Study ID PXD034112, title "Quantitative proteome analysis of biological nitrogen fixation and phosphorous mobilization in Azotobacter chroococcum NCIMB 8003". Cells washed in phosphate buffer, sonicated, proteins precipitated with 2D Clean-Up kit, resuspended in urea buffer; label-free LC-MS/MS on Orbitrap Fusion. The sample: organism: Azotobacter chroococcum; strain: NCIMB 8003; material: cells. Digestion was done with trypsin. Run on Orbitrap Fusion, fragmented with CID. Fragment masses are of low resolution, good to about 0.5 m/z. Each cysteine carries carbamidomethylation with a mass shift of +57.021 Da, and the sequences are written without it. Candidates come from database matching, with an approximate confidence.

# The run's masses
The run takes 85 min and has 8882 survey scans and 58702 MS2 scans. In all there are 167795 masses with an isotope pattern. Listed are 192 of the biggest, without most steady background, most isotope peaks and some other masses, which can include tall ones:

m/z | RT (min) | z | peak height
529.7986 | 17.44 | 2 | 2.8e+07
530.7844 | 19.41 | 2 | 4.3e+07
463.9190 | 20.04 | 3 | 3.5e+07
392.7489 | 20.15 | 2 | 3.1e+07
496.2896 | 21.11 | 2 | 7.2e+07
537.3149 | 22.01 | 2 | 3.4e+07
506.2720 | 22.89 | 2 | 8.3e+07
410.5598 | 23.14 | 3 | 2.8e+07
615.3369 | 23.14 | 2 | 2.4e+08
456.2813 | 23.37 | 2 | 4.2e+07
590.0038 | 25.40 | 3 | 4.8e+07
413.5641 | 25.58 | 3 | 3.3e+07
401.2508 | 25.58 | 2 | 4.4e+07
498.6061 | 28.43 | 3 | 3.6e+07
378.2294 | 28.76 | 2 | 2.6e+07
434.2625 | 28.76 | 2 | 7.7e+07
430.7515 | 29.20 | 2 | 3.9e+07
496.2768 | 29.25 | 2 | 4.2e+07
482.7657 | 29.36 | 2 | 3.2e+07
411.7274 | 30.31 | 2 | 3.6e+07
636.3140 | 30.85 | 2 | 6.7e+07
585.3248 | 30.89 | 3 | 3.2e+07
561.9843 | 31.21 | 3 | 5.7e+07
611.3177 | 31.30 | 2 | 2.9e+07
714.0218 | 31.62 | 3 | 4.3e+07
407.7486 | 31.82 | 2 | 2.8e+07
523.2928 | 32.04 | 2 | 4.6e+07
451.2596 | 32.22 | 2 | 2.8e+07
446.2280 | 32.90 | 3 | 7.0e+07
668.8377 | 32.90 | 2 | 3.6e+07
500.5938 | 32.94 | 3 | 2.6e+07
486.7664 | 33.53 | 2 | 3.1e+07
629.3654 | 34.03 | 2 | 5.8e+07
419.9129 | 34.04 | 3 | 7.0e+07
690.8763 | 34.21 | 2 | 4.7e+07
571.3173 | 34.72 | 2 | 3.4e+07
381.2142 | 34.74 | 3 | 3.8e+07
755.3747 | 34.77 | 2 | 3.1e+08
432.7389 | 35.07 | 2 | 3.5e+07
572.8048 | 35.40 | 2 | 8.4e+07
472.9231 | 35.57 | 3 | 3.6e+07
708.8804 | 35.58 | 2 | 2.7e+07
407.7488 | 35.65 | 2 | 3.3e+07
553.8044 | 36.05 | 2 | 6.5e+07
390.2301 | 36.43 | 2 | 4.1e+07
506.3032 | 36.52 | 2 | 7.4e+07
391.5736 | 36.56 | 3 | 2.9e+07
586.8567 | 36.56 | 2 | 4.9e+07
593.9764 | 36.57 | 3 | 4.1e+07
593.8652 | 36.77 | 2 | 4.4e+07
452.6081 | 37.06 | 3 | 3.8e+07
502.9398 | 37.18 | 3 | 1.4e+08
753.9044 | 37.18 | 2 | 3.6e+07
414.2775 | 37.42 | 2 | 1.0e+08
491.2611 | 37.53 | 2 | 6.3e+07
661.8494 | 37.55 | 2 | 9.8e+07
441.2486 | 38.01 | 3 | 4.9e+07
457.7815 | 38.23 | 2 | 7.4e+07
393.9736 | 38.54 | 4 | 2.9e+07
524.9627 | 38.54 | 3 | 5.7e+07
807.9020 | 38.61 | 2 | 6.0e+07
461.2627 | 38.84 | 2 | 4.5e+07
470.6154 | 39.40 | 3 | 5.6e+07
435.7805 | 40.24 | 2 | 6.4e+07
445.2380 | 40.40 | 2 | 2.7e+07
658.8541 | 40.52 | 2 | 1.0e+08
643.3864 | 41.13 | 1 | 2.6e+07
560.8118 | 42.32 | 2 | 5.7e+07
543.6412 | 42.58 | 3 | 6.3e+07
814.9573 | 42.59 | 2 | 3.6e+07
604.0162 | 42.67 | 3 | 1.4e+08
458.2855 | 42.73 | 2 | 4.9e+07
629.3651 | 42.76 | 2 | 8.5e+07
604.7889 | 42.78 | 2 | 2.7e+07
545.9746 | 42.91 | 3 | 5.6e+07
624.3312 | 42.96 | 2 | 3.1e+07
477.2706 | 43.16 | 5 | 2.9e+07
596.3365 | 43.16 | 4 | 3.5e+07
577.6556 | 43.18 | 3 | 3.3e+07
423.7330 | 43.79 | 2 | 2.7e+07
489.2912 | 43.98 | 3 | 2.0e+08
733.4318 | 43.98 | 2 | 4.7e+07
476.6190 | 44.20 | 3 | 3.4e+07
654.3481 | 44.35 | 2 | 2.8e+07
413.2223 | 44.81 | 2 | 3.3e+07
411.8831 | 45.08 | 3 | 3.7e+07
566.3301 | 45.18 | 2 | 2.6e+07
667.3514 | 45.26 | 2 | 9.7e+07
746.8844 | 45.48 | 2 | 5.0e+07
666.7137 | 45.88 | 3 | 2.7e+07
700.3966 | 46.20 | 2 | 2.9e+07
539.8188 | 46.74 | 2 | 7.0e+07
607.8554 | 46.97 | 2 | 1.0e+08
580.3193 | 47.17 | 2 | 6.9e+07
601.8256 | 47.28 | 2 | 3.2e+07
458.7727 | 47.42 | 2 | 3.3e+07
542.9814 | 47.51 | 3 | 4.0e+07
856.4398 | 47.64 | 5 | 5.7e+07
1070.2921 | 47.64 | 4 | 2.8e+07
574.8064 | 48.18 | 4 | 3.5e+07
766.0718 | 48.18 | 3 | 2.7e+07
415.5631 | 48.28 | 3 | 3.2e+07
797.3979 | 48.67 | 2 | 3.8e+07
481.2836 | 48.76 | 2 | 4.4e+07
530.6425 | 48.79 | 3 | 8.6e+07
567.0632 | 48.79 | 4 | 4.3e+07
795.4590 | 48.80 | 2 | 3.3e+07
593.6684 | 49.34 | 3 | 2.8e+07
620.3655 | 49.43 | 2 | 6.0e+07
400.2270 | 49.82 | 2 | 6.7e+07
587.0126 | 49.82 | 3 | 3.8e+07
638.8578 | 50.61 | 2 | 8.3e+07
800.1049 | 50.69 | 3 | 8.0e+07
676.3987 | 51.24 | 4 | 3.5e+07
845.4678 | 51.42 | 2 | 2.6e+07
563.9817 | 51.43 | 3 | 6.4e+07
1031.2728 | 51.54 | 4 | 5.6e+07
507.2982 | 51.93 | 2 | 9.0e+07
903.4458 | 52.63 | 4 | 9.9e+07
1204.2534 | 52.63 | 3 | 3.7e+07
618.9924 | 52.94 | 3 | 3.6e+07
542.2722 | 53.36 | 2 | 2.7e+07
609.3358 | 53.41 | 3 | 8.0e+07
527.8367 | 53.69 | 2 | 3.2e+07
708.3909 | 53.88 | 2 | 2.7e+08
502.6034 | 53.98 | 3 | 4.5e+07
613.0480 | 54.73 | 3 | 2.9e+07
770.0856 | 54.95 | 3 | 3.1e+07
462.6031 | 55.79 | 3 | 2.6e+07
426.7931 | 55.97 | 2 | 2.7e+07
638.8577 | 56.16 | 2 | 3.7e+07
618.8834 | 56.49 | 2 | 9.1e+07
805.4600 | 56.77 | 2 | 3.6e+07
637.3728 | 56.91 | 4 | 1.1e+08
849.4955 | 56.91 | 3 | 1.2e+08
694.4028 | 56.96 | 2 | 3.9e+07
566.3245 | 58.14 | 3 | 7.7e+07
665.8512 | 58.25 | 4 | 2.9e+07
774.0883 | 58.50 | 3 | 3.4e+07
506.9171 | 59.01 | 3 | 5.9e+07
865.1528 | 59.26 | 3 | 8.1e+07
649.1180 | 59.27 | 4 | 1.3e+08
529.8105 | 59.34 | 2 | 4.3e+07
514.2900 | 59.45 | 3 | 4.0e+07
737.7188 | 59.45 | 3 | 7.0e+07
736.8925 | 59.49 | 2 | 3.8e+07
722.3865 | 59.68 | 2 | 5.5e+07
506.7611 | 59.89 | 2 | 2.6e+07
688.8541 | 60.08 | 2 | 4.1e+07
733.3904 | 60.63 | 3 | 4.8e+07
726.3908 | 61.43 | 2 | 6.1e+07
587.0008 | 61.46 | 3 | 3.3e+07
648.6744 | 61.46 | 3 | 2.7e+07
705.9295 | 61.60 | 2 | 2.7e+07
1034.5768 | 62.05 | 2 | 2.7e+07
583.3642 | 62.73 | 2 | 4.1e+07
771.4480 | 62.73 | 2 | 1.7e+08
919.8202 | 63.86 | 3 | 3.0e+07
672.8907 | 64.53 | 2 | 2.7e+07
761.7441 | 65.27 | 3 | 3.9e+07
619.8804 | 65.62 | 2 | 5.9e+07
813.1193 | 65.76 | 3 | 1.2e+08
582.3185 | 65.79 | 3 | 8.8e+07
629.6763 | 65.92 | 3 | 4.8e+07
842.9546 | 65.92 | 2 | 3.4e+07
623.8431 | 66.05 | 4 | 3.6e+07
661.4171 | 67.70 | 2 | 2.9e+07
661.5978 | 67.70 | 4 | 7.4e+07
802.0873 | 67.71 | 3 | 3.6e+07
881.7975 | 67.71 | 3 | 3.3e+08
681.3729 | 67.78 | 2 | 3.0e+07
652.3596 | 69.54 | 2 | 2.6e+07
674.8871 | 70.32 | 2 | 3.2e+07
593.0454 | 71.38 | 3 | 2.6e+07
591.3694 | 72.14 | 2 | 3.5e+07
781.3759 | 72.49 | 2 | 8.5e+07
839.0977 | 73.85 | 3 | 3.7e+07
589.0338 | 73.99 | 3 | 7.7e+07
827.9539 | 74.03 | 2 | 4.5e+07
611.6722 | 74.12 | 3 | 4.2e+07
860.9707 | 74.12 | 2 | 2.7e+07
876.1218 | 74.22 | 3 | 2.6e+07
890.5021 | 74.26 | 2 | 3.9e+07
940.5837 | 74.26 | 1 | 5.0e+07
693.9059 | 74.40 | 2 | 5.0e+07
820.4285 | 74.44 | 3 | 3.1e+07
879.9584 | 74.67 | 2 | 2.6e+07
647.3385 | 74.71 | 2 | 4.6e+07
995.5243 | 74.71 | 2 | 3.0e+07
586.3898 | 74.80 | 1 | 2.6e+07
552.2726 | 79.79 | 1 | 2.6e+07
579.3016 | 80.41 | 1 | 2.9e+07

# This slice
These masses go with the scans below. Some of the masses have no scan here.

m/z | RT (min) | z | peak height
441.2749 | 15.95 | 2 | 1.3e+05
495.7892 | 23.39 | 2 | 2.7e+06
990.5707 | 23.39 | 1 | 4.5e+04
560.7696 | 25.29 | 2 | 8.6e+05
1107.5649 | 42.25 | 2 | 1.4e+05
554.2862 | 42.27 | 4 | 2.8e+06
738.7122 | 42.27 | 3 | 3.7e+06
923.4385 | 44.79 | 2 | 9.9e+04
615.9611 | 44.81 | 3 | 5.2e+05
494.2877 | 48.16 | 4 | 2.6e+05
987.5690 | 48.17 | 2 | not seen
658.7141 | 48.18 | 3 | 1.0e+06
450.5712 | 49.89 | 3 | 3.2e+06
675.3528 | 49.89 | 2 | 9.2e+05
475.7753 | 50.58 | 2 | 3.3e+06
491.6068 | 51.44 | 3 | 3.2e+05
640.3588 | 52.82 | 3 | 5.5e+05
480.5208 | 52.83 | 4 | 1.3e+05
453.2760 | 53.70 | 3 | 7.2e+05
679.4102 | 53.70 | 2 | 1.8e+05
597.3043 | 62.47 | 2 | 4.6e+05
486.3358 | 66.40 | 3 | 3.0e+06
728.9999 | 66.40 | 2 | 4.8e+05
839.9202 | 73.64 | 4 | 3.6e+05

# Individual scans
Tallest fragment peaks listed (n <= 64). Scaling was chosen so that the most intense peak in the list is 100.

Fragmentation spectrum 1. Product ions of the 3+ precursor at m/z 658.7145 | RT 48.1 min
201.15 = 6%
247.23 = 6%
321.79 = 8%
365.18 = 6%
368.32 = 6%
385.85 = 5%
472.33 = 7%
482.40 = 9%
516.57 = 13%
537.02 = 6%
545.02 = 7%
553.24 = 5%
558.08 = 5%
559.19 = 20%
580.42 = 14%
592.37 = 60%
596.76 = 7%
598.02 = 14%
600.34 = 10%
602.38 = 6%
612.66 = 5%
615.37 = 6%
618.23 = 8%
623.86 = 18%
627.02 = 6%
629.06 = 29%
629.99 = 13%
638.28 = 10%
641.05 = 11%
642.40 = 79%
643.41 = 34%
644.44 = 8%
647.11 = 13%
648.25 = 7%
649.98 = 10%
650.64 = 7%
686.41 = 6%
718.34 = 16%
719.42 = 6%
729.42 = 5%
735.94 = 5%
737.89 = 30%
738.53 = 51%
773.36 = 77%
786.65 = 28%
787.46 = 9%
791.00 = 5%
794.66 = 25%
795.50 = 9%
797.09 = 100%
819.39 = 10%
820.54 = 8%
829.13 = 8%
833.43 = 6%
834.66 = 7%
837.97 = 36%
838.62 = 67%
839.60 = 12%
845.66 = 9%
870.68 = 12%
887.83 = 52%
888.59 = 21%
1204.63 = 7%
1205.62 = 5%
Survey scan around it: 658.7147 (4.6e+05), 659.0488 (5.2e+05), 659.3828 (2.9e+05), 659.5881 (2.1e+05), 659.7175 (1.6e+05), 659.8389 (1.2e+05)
Explained peaks:
642.40 → y(6)
592.37 → y(17)+++
887.83 → y(17)++
837.97 → y(16)++
643.41 → y(6) M+1
737.89 → y(14)++
629.06 → y(12)++
794.66 → y(15)++
559.19 → y(16)+++
718.34 → b(7)
647.11 → b(6)
516.57 → b(10)++
600.34 → y(11)++
829.13 → y(16)-H2O++
321.79 → y(6)++
1204.63 → b(12)
648.25 → b(6) M+1
201.15 → b(2)
719.42 → b(7) M+1
1205.62 → b(12) M+1
385.85 → y(7)++
Best hit: SLVSLFAGKETAKPVAAER, 99%

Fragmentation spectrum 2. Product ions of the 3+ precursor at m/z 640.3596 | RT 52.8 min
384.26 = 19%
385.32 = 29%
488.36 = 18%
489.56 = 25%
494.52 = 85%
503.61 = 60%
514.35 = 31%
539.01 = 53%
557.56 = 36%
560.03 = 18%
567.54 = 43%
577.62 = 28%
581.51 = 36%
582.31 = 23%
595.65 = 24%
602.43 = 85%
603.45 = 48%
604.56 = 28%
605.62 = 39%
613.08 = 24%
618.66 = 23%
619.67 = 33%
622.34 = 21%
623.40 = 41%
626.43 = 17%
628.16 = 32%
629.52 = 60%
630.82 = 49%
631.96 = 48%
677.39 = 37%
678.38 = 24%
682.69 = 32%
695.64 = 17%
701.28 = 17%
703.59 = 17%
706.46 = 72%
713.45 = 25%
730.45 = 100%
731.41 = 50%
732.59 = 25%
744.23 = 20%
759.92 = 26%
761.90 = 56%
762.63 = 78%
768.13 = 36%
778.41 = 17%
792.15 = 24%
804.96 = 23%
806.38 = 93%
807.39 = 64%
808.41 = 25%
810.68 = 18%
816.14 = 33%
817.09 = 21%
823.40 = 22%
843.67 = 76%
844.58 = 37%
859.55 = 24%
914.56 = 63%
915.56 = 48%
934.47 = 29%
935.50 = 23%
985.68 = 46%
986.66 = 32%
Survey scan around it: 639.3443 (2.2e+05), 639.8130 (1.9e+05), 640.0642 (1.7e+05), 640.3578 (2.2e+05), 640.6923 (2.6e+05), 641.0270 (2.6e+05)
Explained peaks:
730.45 → y(6)
806.38 → b(6)
602.43 → y(5)
843.67 → y(7)
914.56 → y(8)
503.61 → b(8)++
539.01 → b(9)++
731.41 → y(6) M+1
985.68 → y(9)
844.58 → y(7) M+1
677.39 → b(5)
557.56 → y(10)++
768.13 → y(13)++
986.66 → y(9) M+1
514.35 → b(4)
385.32 → b(3)
934.47 → b(7)
759.92 → b(13)++
713.45 → y(6)-NH3
613.08 → y(11)-H2O++
595.65 → b(10)++
488.36 → y(4)
703.59 → y(12)++
778.41 → a(6)
Best hit: RLDEYEKAALQNSILR, 99%

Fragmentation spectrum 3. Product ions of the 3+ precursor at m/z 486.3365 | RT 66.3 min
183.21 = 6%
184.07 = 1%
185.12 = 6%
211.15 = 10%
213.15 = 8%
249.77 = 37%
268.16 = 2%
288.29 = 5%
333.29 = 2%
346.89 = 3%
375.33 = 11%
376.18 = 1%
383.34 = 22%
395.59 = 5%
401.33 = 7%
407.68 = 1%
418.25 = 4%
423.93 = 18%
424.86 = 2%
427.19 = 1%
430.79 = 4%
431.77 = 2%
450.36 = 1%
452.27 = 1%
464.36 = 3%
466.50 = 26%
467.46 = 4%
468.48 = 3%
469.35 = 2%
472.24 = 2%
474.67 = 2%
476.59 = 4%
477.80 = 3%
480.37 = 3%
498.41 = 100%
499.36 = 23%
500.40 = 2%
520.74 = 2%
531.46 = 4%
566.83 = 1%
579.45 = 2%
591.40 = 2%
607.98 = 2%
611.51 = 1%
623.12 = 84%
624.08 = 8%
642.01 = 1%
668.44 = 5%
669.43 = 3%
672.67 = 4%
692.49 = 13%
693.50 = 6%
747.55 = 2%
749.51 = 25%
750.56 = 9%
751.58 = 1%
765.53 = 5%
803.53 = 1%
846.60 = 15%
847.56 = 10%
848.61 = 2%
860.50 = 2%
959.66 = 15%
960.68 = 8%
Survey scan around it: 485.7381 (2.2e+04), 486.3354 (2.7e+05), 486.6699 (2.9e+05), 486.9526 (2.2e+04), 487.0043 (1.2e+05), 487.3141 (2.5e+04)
Explained peaks:
498.41 → y(4)
623.12 → y(11)++
249.77 → y(4)++
499.36 → y(4) M+1
383.34 → y(7)++ or y(3)-H2O
423.93 → b(8)++
959.66 → b(9)
846.60 → b(8)
692.49 → b(6)
847.56 → b(8) M+1
213.15 → b(2)
960.68 → b(9) M+1
401.33 → y(3)
693.50 → b(6) M+1
185.12 → a(2)
288.29 → y(2)
668.44 → y(6)
765.53 → y(7)
672.67 → y(12)++
464.36 → b(4)-H2O
346.89 → b(6)++
669.43 → y(6) M+1
Best hit: LVIRPLPGLPIIR, 99%

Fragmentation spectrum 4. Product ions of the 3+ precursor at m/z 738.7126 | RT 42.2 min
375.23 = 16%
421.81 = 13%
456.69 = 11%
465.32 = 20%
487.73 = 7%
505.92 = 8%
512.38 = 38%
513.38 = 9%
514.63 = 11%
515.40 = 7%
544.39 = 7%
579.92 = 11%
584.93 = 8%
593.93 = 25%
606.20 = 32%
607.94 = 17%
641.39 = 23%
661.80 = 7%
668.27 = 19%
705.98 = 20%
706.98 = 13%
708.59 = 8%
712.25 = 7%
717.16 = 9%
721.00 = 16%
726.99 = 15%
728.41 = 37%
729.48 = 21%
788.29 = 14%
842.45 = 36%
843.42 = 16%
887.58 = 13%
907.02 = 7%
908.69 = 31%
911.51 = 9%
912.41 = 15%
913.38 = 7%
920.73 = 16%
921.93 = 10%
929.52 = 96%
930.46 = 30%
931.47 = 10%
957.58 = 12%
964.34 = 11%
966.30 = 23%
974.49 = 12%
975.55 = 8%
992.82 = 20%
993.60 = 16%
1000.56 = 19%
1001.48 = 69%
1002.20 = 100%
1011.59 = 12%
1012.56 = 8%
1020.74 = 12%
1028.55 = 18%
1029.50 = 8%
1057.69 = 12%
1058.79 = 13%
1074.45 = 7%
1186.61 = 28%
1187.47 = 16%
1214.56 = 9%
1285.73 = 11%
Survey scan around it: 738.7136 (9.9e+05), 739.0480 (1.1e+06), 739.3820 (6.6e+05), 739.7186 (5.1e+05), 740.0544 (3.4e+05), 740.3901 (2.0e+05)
Explained peaks:
929.52 → y(8)
1001.48 → y(18)++
512.38 → y(4)
728.41 → y(6)
842.45 → y(7)
606.20 → y(16)+++
908.69 → y(16)++
930.46 → y(8) M+1
1186.61 → b(11)
593.93 → b(11)++
641.39 → y(5)
966.30 → y(17)++
729.48 → y(6) M+1
465.32 → y(8)++
705.98 → y(19)+++ or y(13)-H2O++
1000.56 → b(9)
668.27 → y(18)+++
1028.55 → y(9)
607.94 → y(11)++
920.73 → b(17)++
1187.47 → b(11) M+1
843.42 → y(7) M+1
375.23 → y(3)
912.41 → y(8)-NH3
421.81 → y(7)++
887.58 → b(8)
1020.74 → b(19)++
1011.59 → b(19)-H2O++ or y(9)-NH3
964.34 → b(18)++
1285.73 → b(12)
1214.56 → y(11)
911.51 → y(8)-H2O or b(17)-H2O++
513.38 → y(4) M+1
584.93 → b(11)-H2O++
1029.50 → y(9) M+1
913.38 → y(8)-NH3 M+1
Best hit: VLADCRATLGEVSNSEHSLR, 99%

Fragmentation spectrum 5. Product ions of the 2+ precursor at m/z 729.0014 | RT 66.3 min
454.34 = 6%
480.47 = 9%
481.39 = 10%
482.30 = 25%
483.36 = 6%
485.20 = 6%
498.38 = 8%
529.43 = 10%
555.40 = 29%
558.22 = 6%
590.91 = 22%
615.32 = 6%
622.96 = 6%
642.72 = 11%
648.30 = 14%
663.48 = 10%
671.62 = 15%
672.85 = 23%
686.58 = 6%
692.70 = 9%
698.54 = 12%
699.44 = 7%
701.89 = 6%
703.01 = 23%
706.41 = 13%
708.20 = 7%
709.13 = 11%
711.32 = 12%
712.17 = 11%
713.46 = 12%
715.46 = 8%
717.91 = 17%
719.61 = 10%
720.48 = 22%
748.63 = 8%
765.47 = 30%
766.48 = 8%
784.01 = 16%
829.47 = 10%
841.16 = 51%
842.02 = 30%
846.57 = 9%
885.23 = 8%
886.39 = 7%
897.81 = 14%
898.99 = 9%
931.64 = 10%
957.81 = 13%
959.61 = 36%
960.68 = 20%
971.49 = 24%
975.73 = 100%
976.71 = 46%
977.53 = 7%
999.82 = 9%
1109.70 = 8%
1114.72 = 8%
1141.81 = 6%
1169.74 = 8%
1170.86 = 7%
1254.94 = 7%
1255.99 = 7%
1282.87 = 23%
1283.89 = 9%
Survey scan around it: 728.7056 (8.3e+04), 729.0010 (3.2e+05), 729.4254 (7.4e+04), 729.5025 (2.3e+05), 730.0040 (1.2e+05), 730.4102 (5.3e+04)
Same neutral mass as scan 3, at another charge and at about the same time. The peaks in common include that scan's b(8), b(9), y(4), y(7) and y(11)++.
Explained peaks:
975.73 → y(9)
976.71 → y(9) M+1
959.61 → b(9)
765.47 → y(7)
482.30 → b(4)
1282.87 → b(12)
960.68 → b(9) M+1
829.47 → b(8)-NH3
931.64 → a(9)
1283.89 → b(12) M+1
846.57 → b(8)
1169.74 → b(11)
766.48 → y(7) M+1
1114.72 → y(10)-NH3
498.38 → y(4)
1254.94 → a(12)
1170.86 → b(11) M+1
1141.81 → a(11)
454.34 → a(4)
622.96 → y(11)++
483.36 → b(4) M+1
Best hit: LVIRPLPGLPIIR, 99%

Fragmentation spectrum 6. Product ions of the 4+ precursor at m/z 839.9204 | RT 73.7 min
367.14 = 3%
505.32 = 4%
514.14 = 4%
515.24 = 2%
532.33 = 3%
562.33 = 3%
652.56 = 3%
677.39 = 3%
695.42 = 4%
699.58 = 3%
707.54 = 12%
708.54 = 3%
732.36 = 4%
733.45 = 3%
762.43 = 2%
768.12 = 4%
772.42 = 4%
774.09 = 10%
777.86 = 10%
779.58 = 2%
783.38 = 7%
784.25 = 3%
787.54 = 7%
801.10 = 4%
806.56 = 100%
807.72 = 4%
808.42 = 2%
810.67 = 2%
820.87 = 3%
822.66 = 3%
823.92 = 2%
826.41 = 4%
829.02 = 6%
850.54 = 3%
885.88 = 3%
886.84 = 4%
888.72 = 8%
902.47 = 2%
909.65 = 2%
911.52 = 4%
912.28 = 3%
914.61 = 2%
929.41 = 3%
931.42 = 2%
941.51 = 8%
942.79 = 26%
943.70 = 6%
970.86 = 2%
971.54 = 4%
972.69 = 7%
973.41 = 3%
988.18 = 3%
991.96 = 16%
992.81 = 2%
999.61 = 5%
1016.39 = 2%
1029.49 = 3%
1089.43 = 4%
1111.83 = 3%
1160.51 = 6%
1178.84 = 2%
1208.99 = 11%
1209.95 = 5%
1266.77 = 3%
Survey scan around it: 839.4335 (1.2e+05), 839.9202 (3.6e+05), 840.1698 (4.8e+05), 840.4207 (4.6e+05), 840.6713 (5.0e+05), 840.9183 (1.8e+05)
Explained peaks:
806.56 → y(22)+++
942.79 → y(25)+++
991.96 → y(26)+++
1208.99 → y(22)++
774.09 → y(21)+++
941.51 → b(8)
695.42 → b(6)
826.41 → b(7)
677.39 → b(6)-H2O
532.33 → b(5)
850.54 → y(8)
808.42 → b(7)-H2O
Best hit: SLALFYMDPPPEDAEDFDPDKLPAHGTLVR, 90%

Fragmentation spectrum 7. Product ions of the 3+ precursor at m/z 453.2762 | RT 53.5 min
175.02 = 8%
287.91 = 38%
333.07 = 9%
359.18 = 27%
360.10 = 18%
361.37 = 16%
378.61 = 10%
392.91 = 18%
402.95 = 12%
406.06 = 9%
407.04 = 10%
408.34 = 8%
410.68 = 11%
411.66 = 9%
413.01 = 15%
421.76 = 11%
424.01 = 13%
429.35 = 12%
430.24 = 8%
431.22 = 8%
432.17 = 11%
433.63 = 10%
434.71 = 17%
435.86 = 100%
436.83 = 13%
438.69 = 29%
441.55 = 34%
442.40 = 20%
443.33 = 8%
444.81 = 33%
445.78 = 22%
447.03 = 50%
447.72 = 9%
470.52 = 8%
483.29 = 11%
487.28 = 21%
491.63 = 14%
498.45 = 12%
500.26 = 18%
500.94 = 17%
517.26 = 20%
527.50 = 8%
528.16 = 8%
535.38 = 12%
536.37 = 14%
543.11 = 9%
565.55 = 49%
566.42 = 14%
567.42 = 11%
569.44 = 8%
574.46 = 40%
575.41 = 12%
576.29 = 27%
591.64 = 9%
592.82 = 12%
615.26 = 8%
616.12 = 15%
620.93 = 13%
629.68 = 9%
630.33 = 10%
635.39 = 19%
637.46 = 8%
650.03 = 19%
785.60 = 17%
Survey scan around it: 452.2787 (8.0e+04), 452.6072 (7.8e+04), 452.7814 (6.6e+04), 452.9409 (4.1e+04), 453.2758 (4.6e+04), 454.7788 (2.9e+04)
Explained peaks:
574.46 → y(5)
287.91 → y(5)++ or y(2)
359.18 → y(3)
487.28 → y(4)
392.91 → b(8)++
500.26 → b(10)++
361.37 → y(6)++
575.41 → y(5) M+1
483.29 → b(5)
615.26 → y(11)++
637.46 → b(7)
175.02 → y(1)
Best hit: AGIKLPGFSQAIR, 99%

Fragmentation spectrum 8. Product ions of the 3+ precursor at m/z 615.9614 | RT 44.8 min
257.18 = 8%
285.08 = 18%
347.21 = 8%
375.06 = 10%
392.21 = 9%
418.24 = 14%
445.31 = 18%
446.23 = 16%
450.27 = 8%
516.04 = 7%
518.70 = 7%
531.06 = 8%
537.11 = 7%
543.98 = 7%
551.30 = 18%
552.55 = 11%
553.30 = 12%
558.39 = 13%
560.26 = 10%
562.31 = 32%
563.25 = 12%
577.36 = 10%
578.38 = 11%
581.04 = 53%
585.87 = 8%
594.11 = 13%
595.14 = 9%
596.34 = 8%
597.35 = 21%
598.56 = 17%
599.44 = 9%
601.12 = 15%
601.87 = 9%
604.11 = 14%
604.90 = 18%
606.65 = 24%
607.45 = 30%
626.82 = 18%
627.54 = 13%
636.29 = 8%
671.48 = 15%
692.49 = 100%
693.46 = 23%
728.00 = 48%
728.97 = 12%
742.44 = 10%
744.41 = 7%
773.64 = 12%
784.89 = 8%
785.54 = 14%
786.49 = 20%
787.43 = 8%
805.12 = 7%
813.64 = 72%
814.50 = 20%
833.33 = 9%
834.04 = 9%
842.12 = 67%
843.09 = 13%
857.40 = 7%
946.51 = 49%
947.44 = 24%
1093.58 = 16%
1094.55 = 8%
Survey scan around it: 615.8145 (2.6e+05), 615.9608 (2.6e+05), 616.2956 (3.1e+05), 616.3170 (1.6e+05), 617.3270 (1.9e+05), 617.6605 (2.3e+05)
Explained peaks:
692.49 → y(12)++
813.64 → y(15)++
842.12 → y(16)++
728.00 → y(13)++
562.31 → y(10)++
551.30 → y(5)
626.82 → y(11)++
594.11 → b(6)
392.21 → b(4)
450.27 → y(4)
784.89 → y(14)++
Best hit: YGGNAMESDELKTGFAR, 99%

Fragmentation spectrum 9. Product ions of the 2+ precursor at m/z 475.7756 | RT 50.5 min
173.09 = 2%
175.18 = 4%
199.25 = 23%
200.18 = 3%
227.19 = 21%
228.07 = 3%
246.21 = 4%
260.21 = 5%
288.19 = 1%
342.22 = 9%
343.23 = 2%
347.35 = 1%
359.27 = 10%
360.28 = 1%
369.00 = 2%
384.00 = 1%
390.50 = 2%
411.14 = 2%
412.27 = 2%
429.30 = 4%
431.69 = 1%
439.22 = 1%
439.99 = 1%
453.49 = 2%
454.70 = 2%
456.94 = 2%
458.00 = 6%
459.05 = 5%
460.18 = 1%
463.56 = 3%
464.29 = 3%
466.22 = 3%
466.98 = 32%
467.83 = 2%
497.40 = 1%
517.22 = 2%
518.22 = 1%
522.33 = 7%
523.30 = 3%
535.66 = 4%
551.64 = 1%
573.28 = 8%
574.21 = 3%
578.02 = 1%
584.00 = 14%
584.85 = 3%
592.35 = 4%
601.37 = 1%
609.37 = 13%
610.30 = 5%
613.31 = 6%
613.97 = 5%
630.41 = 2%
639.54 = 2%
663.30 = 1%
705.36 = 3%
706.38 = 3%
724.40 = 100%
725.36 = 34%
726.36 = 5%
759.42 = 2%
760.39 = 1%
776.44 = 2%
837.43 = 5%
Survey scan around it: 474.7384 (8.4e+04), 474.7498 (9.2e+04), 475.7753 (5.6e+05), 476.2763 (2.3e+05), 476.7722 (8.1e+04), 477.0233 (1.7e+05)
Explained peaks:
724.40 → y(6)
725.36 → y(6) M+1
466.98 → prec-H2O++
199.25 → a(2)
227.19 → b(2)
609.37 → y(5)
359.27 → y(3)
342.22 → b(3)
522.33 → y(4)
837.43 → y(7)
610.30 → y(5) M+1
246.21 → y(2)
429.30 → b(4)
175.18 → y(1)
705.36 → b(6)
523.30 → y(4) M+1
360.28 → y(3) M+1
Best hit: LLDSYLAR, 99%

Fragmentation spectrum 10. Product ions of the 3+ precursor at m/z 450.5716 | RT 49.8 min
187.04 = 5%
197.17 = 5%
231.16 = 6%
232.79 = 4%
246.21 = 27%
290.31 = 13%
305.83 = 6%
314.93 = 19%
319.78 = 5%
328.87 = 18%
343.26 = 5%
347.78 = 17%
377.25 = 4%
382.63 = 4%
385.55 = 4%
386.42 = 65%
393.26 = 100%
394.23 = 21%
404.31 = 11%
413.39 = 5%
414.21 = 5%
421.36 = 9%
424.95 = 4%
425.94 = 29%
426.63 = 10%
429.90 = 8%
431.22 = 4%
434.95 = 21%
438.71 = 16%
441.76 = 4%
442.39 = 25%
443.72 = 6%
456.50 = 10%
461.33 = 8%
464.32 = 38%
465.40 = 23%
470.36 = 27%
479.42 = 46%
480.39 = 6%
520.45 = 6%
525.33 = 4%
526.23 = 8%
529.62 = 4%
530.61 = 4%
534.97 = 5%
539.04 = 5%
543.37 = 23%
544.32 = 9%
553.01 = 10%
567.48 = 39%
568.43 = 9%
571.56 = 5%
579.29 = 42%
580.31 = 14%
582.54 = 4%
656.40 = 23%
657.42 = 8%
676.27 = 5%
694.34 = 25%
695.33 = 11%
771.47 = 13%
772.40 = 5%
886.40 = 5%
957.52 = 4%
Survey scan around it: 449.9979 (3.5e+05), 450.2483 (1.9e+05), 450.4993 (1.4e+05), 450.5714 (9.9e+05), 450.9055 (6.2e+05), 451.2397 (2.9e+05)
Explained peaks:
393.26 → y(3)
386.42 → b(7)++
479.42 → b(9)++
579.29 → y(5)
464.32 → y(4)
470.36 → b(9)-H2O++
246.21 → y(2)
694.34 → y(6)
656.40 → b(6)
543.37 → b(5)
394.23 → y(3) M+1
434.95 → b(8)-H2O++
328.87 → b(6)++
347.78 → y(6)++
438.71 → y(8)-H2O++
580.31 → y(5) M+1
771.47 → b(7)
290.31 → y(5)++
404.31 → y(7)++
695.33 → y(6) M+1
553.01 → b(10)++
544.32 → b(5) M+1
657.42 → b(6) M+1
443.72 → b(8)++
886.40 → b(8)
343.26 → b(3)
187.04 → b(2)
772.40 → b(7) M+1
197.17 → y(3)++
957.52 → b(9)
377.25 → b(7)-H2O++
582.54 → y(10)++
525.33 → b(5)-H2O
232.79 → y(4)++
Best hit: ADRLSLDDAFAR, 99%

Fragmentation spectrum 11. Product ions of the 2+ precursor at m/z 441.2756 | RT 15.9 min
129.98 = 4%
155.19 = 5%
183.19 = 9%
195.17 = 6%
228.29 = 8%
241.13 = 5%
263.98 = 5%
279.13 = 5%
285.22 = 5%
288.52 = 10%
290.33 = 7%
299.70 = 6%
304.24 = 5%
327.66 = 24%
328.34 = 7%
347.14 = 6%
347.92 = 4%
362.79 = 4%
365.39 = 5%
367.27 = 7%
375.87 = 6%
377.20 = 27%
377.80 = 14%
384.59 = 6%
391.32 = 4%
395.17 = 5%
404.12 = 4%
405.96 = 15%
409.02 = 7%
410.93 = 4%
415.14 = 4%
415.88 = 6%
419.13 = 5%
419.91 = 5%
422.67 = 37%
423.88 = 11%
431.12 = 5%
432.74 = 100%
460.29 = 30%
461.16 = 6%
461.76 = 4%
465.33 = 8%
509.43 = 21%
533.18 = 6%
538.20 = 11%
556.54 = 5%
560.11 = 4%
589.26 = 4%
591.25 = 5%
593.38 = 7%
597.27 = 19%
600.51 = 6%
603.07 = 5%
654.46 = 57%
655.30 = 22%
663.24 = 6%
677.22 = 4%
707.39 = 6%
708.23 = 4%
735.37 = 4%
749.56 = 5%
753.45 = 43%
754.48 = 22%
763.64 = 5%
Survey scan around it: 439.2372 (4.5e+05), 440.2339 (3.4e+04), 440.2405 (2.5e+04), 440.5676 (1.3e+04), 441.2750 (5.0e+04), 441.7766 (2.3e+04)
Explained peaks:
432.74 → prec-H2O++
654.46 → y(6)
753.45 → y(7)
460.29 → y(4)
377.20 → y(7)++
327.66 → y(6)++
655.30 → y(6) M+1
754.48 → y(7) M+1
597.27 → y(5)
465.33 → a(5)
228.29 → b(2)
707.39 → b(7)
461.16 → y(4) M+1
285.22 → b(3)
708.23 → b(7) M+1
Best hit: KVGHATLR, 99%

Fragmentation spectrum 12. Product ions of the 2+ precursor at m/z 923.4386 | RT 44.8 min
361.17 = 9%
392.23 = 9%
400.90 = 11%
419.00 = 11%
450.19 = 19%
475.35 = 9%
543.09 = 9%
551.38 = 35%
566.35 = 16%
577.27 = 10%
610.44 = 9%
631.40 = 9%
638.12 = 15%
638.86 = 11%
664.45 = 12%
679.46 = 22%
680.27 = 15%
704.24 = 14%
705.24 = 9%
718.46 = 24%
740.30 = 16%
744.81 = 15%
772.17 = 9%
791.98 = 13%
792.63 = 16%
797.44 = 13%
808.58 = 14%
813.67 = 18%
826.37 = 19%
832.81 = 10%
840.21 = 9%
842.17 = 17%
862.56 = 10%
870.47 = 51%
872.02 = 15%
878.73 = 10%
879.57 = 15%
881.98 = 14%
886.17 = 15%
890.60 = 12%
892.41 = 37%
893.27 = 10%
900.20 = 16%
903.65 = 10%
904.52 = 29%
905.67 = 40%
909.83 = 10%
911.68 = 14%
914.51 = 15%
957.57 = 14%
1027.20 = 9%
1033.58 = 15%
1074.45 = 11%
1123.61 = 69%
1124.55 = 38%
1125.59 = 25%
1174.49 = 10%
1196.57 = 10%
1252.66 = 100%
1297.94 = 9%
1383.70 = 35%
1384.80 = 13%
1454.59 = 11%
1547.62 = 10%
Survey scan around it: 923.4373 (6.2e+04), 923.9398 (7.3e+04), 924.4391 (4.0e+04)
The same neutral mass as scan 8, at another charge and at about the same time. Shared peaks include scan 8's b(4), y(4), y(5), y(15)++ and y(16)++.
Explained peaks:
1252.66 → y(11)
1123.61 → y(10)
1124.55 → y(10) M+1
551.38 → y(5)
1383.70 → y(12)
904.52 → y(8)-NH3
679.46 → y(6)
450.19 → y(4)
813.67 → y(15)++
842.17 → y(16)++
566.35 → a(6)
792.63 → y(7)
914.51 → prec-H2O++
1384.80 → y(12) M+1
1454.59 → y(13)
577.27 → b(6)-NH3
392.23 → b(4)
Best hit: YGGNAMESDELKTGFAR, 99%

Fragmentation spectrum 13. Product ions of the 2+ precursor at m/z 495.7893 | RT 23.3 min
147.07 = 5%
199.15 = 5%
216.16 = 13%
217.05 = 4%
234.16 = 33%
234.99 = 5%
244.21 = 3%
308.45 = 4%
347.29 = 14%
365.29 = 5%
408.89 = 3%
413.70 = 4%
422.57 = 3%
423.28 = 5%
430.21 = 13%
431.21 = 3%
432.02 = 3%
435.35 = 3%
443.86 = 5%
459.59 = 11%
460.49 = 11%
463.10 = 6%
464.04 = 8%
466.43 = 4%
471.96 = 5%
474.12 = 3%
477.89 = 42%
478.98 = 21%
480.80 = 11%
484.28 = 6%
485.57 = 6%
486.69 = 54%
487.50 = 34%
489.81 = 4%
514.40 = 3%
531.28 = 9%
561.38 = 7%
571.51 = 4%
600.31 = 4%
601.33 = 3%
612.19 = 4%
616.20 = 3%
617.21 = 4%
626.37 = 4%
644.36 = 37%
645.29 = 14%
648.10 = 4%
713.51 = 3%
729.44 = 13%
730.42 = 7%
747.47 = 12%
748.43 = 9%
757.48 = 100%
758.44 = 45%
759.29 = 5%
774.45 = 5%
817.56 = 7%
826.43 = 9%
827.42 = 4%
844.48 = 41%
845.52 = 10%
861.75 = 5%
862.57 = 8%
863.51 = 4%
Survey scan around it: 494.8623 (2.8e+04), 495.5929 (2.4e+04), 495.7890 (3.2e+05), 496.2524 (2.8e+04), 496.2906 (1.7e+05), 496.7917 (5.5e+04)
Explained peaks:
757.48 → b(7)
486.69 → prec-H2O++
758.44 → b(7) M+1
844.48 → b(8)
644.36 → b(6)
234.16 → y(2)
347.29 → y(3)
645.29 → b(6) M+1
216.16 → a(2) or y(2)-H2O
729.44 → y(7)-H2O or a(7)
430.21 → b(4)
747.47 → y(7)
460.49 → y(4)
845.52 → b(8) M+1
826.43 → b(8)-H2O
531.28 → b(5)
561.38 → y(5)
147.07 → y(1)
626.37 → b(6)-H2O
244.21 → b(2)
431.21 → b(4) M+1
Best hit: SRGETLLSK, 90%

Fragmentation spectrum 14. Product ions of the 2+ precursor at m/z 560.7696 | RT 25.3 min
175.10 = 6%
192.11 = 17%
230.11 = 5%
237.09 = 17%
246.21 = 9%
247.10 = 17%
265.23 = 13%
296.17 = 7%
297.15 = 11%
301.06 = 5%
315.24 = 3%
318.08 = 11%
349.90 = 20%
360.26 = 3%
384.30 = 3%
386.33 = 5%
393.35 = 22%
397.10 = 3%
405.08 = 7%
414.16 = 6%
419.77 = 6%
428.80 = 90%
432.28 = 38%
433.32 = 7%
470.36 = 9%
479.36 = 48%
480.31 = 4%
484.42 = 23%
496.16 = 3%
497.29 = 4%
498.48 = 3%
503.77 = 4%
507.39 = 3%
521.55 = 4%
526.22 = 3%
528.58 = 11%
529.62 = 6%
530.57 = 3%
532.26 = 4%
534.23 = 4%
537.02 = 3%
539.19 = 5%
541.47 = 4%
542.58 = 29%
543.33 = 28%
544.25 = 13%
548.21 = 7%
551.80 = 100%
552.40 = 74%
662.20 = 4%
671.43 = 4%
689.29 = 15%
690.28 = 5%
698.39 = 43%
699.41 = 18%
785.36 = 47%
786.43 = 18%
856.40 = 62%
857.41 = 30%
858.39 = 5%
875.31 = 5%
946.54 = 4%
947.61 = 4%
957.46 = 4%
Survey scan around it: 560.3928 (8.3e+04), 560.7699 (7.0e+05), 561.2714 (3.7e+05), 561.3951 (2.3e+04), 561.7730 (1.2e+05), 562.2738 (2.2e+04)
Explained peaks:
551.80 → prec-H2O++
428.80 → y(7)++
856.40 → y(7)
479.36 → y(8)++
785.36 → y(6)
698.39 → y(5)
432.28 → y(3)
393.35 → y(6)++
349.90 → y(5)++
699.41 → y(5) M+1
786.43 → y(6) M+1
237.09 → a(2)
247.10 → b(2)-H2O
689.29 → b(6)
265.23 → b(2)
318.08 → b(3)-H2O
470.36 → y(8)-H2O++
246.21 → y(2)
433.32 → y(3) M+1
175.10 → y(1)
414.16 → y(3)-H2O
690.28 → b(6) M+1
875.31 → b(7)
946.54 → b(8)
532.26 → a(5)
957.46 → y(8)
Best hit: YTASHEWAR, 99%

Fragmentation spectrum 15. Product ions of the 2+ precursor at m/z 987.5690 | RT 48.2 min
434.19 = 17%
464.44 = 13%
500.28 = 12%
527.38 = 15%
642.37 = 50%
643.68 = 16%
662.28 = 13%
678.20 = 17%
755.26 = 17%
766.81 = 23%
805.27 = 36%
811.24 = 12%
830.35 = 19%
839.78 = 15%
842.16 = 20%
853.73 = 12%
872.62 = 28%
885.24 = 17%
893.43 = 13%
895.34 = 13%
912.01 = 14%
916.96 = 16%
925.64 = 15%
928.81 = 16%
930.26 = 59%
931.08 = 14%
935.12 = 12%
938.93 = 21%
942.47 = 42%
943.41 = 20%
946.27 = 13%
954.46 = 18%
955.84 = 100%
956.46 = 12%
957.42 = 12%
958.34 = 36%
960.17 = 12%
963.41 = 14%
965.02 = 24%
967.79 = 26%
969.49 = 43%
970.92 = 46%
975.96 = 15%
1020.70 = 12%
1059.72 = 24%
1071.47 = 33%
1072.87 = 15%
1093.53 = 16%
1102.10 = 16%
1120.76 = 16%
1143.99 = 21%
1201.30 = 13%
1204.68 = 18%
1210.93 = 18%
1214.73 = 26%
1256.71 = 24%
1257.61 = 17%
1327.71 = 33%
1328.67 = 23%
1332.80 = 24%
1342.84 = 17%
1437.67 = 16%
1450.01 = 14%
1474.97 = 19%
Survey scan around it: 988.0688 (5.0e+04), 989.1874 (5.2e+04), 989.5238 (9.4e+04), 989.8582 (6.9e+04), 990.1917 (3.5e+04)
Explained peaks:
642.37 → y(6)
942.47 → y(9)
1327.71 → y(13)
1071.47 → y(10)
1332.80 → b(13)
1256.71 → y(12)
1328.67 → y(13) M+1
943.41 → y(9) M+1
1204.68 → b(12)
1257.61 → y(12) M+1
527.38 → y(5)-H2O or y(10)-H2O++
500.28 → b(5)
Best hit: SLVSLFAGKETAKPVAAER, 90%

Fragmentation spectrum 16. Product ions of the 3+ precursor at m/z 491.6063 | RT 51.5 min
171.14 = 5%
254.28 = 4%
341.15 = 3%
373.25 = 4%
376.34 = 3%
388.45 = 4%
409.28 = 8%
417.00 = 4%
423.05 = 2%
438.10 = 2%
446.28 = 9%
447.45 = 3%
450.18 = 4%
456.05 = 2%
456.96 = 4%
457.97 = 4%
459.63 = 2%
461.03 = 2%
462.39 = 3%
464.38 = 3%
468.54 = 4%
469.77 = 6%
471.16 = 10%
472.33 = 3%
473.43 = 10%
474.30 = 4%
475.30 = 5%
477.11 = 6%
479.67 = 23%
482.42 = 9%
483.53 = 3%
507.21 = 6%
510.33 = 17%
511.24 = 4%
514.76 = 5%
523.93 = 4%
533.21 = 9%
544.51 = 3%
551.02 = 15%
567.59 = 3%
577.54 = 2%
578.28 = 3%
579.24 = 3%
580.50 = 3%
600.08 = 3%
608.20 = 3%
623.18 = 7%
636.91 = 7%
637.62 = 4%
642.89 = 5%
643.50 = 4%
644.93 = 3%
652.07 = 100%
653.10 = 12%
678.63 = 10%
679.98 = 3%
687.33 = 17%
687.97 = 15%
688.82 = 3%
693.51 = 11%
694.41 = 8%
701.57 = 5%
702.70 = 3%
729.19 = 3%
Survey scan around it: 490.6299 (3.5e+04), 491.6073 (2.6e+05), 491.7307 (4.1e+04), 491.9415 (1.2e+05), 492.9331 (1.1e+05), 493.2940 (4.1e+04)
Explained peaks:
652.07 → y(12)++
510.33 → y(4)
687.33 → y(13)++
551.02 → y(10)++
678.63 → y(13)-H2O++
473.43 → b(10)-H2O++
482.42 → b(10)++
533.21 → b(11)++
409.28 → y(3)
171.14 → b(2)
373.25 → b(4)
511.24 → y(4) M+1
Best hit: VASDVHGLALTFSR, 99%

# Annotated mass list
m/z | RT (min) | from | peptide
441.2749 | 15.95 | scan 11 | KVGHATLR
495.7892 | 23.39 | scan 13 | SRGETLLSK
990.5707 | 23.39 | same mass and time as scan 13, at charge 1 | SRGETLLSK
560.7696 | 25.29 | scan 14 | YTASHEWAR
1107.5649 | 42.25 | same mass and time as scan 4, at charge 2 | VLADCRATLGEVSNSEHSLR
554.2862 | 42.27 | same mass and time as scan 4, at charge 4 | VLADCRATLGEVSNSEHSLR
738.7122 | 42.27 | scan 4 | VLADCRATLGEVSNSEHSLR
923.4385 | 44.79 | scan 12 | YGGNAMESDELKTGFAR
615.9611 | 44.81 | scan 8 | YGGNAMESDELKTGFAR
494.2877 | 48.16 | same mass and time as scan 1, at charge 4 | SLVSLFAGKETAKPVAAER
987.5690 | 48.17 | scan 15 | SLVSLFAGKETAKPVAAER
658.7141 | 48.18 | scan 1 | SLVSLFAGKETAKPVAAER
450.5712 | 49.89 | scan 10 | ADRLSLDDAFAR
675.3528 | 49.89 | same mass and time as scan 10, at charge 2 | ADRLSLDDAFAR
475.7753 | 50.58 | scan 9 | LLDSYLAR
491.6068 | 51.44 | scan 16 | VASDVHGLALTFSR
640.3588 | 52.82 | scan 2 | RLDEYEKAALQNSILR
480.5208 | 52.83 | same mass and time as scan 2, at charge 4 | RLDEYEKAALQNSILR
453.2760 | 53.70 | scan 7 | AGIKLPGFSQAIR
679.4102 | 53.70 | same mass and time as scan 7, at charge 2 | AGIKLPGFSQAIR
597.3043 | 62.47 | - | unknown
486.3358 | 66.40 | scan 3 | LVIRPLPGLPIIR
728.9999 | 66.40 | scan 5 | LVIRPLPGLPIIR
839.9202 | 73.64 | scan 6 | SLALFYMDPPPEDAEDFDPDKLPAHGTLVR